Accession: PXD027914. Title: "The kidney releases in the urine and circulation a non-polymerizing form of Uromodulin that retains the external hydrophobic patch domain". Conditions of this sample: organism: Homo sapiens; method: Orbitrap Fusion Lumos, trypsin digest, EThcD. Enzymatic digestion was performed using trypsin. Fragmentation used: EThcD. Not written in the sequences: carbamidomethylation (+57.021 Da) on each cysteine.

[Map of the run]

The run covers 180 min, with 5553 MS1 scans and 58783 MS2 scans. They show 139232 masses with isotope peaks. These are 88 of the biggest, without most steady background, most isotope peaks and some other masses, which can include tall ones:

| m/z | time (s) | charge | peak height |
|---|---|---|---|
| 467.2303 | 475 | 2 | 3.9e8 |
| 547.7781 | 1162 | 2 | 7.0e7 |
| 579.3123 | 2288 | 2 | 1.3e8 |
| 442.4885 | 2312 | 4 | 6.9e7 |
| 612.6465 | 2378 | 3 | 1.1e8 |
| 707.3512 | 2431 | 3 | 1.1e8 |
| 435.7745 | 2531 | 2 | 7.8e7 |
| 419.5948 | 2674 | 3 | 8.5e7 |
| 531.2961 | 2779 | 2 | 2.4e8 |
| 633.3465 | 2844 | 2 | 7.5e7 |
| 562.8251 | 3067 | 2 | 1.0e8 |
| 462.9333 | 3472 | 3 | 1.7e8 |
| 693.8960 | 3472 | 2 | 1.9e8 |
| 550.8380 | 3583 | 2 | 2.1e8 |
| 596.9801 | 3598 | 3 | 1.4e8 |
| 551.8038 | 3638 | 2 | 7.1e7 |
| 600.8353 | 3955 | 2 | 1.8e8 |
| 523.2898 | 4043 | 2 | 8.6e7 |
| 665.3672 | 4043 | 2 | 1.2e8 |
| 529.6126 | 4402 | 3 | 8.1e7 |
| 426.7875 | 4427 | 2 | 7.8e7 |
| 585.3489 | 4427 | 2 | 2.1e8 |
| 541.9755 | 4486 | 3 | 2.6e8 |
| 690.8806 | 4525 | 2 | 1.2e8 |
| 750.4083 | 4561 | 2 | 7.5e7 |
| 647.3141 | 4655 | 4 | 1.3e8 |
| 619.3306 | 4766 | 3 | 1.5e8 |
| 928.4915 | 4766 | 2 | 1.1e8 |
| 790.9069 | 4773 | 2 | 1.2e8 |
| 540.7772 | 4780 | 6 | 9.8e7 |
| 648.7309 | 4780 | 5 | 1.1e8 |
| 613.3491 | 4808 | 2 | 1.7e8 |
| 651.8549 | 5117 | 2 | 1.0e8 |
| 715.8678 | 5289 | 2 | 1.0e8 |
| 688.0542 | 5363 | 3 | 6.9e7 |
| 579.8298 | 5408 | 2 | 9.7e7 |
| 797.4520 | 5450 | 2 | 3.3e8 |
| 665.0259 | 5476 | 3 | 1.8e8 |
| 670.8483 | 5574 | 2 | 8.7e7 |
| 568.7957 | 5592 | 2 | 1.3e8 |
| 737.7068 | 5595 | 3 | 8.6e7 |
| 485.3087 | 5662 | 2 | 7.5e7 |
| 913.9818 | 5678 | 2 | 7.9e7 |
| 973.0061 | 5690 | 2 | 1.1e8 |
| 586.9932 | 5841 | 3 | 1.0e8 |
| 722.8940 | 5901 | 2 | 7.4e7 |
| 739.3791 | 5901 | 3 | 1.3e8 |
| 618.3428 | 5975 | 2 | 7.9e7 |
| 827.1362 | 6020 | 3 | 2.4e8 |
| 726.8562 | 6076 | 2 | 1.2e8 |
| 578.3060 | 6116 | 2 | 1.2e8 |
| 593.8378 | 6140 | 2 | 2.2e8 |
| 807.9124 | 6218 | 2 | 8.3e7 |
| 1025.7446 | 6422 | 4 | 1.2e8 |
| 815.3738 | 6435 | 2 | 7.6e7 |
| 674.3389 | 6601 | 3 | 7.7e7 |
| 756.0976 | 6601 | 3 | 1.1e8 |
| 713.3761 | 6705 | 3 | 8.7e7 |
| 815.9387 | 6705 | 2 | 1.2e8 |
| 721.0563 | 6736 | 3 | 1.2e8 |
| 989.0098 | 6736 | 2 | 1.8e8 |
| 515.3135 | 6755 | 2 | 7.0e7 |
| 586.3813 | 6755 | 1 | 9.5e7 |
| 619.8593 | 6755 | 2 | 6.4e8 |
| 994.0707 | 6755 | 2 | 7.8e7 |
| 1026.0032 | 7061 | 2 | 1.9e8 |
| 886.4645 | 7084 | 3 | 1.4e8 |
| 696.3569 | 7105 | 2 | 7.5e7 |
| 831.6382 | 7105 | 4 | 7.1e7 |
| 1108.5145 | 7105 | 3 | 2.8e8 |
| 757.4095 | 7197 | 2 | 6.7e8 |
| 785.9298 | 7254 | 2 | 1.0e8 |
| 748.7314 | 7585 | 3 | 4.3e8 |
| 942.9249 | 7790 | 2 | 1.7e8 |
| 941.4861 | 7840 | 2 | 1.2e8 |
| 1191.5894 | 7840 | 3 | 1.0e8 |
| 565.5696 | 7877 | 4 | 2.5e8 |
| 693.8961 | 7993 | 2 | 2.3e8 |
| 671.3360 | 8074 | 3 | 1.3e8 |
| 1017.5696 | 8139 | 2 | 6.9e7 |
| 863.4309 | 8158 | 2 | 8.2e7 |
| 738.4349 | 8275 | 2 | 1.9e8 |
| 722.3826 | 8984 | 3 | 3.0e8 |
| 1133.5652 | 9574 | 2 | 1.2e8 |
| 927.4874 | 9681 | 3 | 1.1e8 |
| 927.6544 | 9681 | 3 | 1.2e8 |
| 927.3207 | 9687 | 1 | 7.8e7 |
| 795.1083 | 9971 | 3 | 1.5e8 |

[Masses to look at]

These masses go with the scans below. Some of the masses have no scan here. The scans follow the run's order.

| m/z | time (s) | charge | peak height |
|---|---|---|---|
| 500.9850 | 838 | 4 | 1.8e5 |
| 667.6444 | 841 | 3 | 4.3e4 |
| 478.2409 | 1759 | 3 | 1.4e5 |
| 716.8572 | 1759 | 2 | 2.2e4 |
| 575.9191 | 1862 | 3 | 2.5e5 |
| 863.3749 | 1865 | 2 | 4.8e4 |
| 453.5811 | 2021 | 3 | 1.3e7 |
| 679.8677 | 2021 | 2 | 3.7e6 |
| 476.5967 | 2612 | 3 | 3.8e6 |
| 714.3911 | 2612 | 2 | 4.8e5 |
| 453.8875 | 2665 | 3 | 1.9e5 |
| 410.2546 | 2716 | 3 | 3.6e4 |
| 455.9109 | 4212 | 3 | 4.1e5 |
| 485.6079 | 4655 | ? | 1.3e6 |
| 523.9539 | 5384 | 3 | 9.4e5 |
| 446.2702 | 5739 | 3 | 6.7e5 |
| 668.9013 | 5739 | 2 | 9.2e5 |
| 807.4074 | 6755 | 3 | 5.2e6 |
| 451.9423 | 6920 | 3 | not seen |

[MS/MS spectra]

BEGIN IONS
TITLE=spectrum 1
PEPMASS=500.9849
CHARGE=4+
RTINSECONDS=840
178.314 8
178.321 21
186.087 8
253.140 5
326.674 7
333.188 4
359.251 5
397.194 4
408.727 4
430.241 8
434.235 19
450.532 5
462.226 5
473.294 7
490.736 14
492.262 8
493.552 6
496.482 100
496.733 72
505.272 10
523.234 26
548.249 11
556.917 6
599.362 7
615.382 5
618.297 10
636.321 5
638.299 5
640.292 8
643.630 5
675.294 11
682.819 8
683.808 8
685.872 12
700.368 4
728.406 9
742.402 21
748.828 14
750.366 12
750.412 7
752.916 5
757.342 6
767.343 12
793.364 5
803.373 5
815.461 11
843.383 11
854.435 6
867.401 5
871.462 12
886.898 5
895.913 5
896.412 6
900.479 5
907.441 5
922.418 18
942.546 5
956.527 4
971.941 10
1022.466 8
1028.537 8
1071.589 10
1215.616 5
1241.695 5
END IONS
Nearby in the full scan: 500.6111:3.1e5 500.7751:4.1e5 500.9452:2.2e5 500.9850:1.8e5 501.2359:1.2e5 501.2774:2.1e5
Likeliest peptide: GHGQSPGERGDSPSFATSAR (0.99)
Peaks accounted for:
mz,ion
186.087,internal-GQ
253.140,y5²⁺
326.674,y6²⁺
333.188,y3
397.194,c4
434.235,y4
450.532,b14³⁺
490.736,c10²⁺
496.482,p-H2O⁴⁺
496.733,p-NH3⁴⁺
505.272,y5
523.234,b16³⁺
556.917,b17³⁺
618.297,z12²⁺
636.321,z6
638.299,c7
640.292,c13²⁺
675.294,b14²⁺
682.819,z13²⁺
683.808,c14²⁺
748.828,b15²⁺
757.342,c15²⁺
767.343,c8
803.373,z16²⁺
843.383,c17²⁺
867.401,z17²⁺
886.898,c18²⁺
895.913,z18²⁺
896.412,z18²⁺ 13C
907.441,z9
922.418,c19²⁺
1022.466,z10

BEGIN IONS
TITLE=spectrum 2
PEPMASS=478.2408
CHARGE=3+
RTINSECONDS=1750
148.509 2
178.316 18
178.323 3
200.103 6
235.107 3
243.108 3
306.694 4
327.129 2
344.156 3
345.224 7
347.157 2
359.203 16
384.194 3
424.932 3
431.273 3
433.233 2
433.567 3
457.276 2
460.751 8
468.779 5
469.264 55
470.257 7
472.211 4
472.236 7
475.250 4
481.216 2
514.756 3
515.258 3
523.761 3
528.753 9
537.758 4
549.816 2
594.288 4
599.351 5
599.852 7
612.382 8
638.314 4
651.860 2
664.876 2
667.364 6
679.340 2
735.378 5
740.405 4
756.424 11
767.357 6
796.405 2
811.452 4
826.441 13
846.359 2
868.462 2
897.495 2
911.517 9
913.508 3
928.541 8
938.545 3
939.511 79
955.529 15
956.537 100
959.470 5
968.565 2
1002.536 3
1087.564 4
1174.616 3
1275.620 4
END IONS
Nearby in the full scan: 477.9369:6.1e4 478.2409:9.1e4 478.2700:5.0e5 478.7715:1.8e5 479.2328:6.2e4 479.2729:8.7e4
Likeliest peptide: EAEKYENPIPSR (0.99)
Peaks accounted for:
mz,ion
347.157,c3
359.203,y3
457.276,z4+H
472.211,b8-H2O²⁺
472.236,p-H2O³⁺
475.250,c4
481.216,b8²⁺
528.753,b9-H2O²⁺
537.758,b9²⁺
638.314,c5
667.364,z6
767.357,c6
796.405,z7
846.359,b7-H2O
959.470,z8
1087.564,z9
1275.620,c11

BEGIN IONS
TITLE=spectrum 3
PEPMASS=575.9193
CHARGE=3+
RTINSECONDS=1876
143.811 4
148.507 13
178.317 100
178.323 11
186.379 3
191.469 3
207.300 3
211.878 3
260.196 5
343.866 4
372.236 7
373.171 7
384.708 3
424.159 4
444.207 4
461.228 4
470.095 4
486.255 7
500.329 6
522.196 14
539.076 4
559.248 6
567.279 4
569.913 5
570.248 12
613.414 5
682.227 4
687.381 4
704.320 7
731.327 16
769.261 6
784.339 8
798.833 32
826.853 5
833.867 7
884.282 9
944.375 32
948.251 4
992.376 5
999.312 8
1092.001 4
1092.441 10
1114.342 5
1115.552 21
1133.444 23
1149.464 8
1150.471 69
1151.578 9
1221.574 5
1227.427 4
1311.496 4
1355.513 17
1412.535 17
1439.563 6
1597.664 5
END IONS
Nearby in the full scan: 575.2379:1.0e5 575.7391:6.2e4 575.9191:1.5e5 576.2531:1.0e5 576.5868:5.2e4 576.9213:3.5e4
Likeliest peptide: GTCADCSDDDLKGAIK (0.99)
Peaks accounted for:
mz,ion
260.196,y2
372.236,z4
500.329,z5
522.196,c5
569.913,p-H2O³⁺
570.248,p-NH3³⁺
613.414,z6
682.227,c6
704.320,y13²⁺
769.261,c7
784.339,y14²⁺
798.833,c15²⁺
826.853,z15²⁺
884.282,c8
999.312,c9
1114.342,c10
1221.574,y11
1227.427,c11
1355.513,c12
1412.535,c13

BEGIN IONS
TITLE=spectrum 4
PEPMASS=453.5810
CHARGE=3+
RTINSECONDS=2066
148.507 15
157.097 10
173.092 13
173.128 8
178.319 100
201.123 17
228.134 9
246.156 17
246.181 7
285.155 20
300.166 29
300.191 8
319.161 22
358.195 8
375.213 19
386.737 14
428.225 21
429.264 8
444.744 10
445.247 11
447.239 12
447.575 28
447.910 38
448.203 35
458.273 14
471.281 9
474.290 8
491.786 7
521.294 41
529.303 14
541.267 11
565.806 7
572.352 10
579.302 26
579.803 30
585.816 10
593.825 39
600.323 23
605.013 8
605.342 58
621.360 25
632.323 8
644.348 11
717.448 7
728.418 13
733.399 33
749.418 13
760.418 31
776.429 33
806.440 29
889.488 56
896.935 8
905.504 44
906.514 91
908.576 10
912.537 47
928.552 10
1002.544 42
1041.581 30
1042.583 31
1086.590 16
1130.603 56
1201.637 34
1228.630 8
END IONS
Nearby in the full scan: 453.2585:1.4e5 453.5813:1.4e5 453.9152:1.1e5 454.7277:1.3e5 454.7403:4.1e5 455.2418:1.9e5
Likeliest peptide: ATEEAIKELQAR (0.99)
Peaks accounted for:
mz,ion
173.092,b2
246.156,y2
319.161,c3
358.195,z3
429.264,y7²⁺
447.575,p-H2O³⁺
447.910,p-H2O³⁺ 13C
448.203,c4
471.281,z4
521.294,z9²⁺
529.303,y9²⁺
565.806,c10²⁺
585.816,z10²⁺
593.825,y10²⁺
600.323,z5
632.323,c6
644.348,y11²⁺
728.418,z6
760.418,c7
912.537,z8
928.552,y8
1002.544,c9
1041.581,z9
1042.583,z9+H
1130.603,c10
1201.637,c11
Probable second peptide in the scan: VGQFVEVK, charge 2, m/z 453.26; its peaks: b2 157.097, y2 246.181, b3 285.155, y4 474.290, y5 621.360, y6 749.418, y7 806.440

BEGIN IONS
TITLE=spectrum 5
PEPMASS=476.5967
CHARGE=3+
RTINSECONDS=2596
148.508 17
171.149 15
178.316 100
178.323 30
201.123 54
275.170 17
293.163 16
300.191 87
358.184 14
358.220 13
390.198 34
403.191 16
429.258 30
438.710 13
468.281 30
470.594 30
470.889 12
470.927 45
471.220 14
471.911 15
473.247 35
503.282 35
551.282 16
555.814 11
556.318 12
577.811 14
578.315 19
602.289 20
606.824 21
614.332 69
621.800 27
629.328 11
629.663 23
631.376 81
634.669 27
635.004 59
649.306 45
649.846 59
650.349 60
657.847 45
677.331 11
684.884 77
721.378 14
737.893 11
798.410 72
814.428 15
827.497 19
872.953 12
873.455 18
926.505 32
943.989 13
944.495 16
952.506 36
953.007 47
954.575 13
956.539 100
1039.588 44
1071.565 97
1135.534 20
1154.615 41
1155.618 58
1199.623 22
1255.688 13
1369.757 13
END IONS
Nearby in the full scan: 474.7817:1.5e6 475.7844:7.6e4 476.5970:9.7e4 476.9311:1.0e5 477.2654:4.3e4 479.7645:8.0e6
Likeliest peptide: LSGDLKVPEDQVK (0.99)
Peaks accounted for:
mz,ion
201.123,b2
275.170,c3
358.184,y6²⁺
358.220,z3
390.198,c4
470.594,p-H2O³⁺
470.927,p-H2O³⁺ 13C
473.247,z4
503.282,c5
577.811,z10²⁺
578.315,z10²⁺ 13C
602.289,z5
614.332,y11²⁺
631.376,c6
649.846,c12²⁺
650.349,c12²⁺ 13C
657.847,y12²⁺
798.410,z7
814.428,y7
827.497,c8
926.505,z8
956.539,c9
1039.588,z9
1071.565,c10
1154.615,z10
1155.618,z10+H
1199.623,c11

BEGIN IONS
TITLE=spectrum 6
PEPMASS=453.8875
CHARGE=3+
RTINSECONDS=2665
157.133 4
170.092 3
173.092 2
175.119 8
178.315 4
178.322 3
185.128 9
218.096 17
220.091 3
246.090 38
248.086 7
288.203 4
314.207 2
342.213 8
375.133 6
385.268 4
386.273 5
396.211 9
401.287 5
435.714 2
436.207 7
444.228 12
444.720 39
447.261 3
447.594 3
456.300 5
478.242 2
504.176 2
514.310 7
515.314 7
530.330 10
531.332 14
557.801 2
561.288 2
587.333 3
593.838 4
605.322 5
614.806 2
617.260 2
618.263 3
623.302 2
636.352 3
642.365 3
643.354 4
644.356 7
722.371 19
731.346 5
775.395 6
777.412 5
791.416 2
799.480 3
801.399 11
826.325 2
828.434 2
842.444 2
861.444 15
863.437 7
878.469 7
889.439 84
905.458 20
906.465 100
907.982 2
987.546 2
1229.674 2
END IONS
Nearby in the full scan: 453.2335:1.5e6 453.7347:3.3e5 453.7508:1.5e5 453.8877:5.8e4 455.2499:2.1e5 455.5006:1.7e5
Likeliest peptide: MSQAMMELYKK (0.60)
Peaks accounted for:
mz,ion
614.806,y10²⁺
826.325,c7

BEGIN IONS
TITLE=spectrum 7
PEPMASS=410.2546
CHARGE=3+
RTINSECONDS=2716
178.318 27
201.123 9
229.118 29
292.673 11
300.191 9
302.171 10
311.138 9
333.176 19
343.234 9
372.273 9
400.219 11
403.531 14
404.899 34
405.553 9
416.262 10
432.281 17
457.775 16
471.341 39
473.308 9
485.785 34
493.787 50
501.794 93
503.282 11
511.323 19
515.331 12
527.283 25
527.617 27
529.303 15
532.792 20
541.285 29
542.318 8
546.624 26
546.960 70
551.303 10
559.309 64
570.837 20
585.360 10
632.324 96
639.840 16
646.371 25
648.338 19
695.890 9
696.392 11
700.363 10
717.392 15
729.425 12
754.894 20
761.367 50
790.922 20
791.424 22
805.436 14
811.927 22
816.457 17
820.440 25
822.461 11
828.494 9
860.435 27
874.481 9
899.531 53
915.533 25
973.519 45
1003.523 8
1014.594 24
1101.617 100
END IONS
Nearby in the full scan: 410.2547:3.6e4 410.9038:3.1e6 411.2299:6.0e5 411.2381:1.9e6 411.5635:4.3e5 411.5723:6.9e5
Likeliest peptide: LLRPAM[Oxidation]VVVSK (0.50)
Peaks accounted for:
mz,ion
416.262,z4
432.281,y4
493.787,z9²⁺
501.794,y9²⁺
515.331,z5

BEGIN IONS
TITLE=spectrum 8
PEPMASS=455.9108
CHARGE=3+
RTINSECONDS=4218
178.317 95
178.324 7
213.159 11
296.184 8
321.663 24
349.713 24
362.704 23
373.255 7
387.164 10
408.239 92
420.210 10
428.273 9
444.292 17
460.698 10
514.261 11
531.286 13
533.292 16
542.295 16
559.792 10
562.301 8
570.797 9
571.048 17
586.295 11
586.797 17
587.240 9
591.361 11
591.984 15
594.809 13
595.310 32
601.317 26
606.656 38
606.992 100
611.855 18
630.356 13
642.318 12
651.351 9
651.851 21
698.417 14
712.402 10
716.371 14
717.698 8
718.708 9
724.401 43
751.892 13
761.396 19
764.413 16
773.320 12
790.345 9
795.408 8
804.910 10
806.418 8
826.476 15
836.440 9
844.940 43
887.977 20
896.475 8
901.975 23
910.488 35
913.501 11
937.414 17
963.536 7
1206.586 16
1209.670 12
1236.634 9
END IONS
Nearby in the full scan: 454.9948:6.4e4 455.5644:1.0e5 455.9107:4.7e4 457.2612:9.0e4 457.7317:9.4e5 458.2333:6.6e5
Likeliest peptide: REDLQPVFSFK (0.80)
Peaks accounted for:
mz,ion
321.663,b5²⁺
362.704,y6²⁺
514.261,b4
531.286,c4
642.318,b5
724.401,y6
836.440,z7
1236.634,c10

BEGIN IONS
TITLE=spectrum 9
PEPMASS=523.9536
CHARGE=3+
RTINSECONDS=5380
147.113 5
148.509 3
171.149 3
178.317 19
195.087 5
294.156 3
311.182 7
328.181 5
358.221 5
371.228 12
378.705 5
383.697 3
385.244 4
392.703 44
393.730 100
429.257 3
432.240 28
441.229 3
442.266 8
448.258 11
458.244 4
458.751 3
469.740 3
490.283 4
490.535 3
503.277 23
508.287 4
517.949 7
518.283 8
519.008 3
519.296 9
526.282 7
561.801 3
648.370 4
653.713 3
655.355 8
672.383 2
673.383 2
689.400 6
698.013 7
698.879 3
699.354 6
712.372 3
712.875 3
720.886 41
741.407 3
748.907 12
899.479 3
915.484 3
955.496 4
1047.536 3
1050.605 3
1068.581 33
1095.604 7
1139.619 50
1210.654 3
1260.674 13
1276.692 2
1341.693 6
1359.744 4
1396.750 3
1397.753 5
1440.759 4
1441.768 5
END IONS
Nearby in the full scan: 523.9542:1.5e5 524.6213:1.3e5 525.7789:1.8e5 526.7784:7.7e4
Likeliest peptide: GHVTIFEPGLAAMVK (0.99)
Peaks accounted for:
mz,ion
147.113,y1
195.087,b2
294.156,b3
311.182,c3
328.181,b6²⁺
383.697,b7-H2O²⁺
392.703,b7²⁺
393.730,y8²⁺
432.240,z4
441.229,b8²⁺
448.258,y4
469.740,b9²⁺
503.277,z5
508.287,b5
517.949,p-H2O³⁺
518.283,p-H2O³⁺ 13C
519.296,y5
526.282,b10²⁺
561.801,b11²⁺
655.355,b6
672.383,c6
673.383,z7
689.400,y7
712.372,b14²⁺
712.875,b14²⁺ 13C
720.886,c14²⁺
748.907,z14²⁺
899.479,z9
955.496,c9
1068.581,c10
1139.619,c11
1210.654,c12
1260.674,z12
1276.692,y12
1341.693,c13
1359.744,z13
1440.759,c14
1441.768,c14 13C

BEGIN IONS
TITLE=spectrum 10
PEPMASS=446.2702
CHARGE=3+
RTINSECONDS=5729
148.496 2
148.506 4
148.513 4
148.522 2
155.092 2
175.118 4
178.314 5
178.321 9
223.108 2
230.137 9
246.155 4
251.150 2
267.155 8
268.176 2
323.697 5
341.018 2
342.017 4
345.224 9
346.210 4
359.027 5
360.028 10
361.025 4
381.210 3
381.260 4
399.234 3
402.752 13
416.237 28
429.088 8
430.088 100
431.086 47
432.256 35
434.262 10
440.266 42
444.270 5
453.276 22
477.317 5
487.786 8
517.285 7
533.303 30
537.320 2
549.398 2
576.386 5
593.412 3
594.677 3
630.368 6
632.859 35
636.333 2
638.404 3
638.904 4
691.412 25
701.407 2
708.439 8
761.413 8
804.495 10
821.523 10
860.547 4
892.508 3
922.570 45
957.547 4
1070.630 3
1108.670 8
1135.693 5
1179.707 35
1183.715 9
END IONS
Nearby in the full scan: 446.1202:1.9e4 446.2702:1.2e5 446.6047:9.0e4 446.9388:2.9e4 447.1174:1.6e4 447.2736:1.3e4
Likeliest peptide: HLILVDLTSVAR (0.99)
Peaks accounted for:
mz,ion
155.092,c1
175.118,y1
230.137,z2
246.155,y2
251.150,b2
267.155,y5²⁺
268.176,c2
323.697,y6²⁺
345.224,y3
346.210,b6²⁺
381.210,y7²⁺
381.260,c3
402.752,b7²⁺
416.237,z4
432.256,y4
440.266,p-H2O³⁺
444.270,b8-H2O²⁺
453.276,b8²⁺
477.317,b4
487.786,b9-H2O²⁺
517.285,z5
533.303,y5
537.320,b10-H2O²⁺
576.386,b5
593.412,c5
630.368,z6
691.412,b6
708.439,c6
761.413,y7
804.495,b7
821.523,c7
922.570,c8
957.547,z9
1070.630,z10
1108.670,c10
1179.707,c11
1183.715,z11

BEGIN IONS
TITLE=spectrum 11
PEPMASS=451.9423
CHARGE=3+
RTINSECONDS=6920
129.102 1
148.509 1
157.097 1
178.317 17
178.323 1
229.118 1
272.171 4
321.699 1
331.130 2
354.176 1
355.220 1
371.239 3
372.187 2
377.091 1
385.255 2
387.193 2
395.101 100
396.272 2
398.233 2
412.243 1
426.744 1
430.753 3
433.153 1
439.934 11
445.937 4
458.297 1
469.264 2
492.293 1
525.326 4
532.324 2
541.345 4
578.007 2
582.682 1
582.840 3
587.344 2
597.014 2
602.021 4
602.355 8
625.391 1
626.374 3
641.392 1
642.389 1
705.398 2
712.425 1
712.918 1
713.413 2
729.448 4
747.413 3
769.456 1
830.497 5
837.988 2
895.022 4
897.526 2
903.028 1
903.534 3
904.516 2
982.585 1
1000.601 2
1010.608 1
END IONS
Likeliest peptide: IDVILASTGLVPR (0.99)
Peaks accounted for:
mz,ion
229.118,b2
272.171,y2
321.699,y6²⁺
355.220,z3
371.239,y3
445.937,p-H2O³⁺
458.297,c4
525.326,z5
541.345,y5
625.391,b6
626.374,z6
642.389,y6
712.425,b7
729.448,c7
830.497,c8
897.526,z9
1000.601,c10
1010.608,z10

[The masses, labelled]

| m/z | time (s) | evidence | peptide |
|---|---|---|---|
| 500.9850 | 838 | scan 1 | GHGQSPGERGDSPSFATSAR |
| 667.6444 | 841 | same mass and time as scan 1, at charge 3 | GHGQSPGERGDSPSFATSAR |
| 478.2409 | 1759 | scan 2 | EAEKYENPIPSR |
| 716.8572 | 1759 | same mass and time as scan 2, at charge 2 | EAEKYENPIPSR |
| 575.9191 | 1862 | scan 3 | GTCADCSDDDLKGAIK |
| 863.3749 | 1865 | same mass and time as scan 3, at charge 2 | GTCADCSDDDLKGAIK |
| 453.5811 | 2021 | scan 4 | ATEEAIKELQAR |
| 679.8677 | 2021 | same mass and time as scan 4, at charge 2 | ATEEAIKELQAR |
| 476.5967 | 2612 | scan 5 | LSGDLKVPEDQVK |
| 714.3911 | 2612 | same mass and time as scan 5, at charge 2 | LSGDLKVPEDQVK |
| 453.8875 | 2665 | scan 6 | MSQAMMELYKK (uncertain) |
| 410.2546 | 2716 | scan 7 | LLRPAM[Oxidation]VVVSK (uncertain) |
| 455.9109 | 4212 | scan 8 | REDLQPVFSFK (uncertain) |
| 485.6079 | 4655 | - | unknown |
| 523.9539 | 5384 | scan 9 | GHVTIFEPGLAAMVK |
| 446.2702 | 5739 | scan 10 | HLILVDLTSVAR |
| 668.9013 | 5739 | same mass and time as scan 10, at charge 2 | HLILVDLTSVAR |
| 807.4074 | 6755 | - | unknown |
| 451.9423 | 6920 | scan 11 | IDVILASTGLVPR |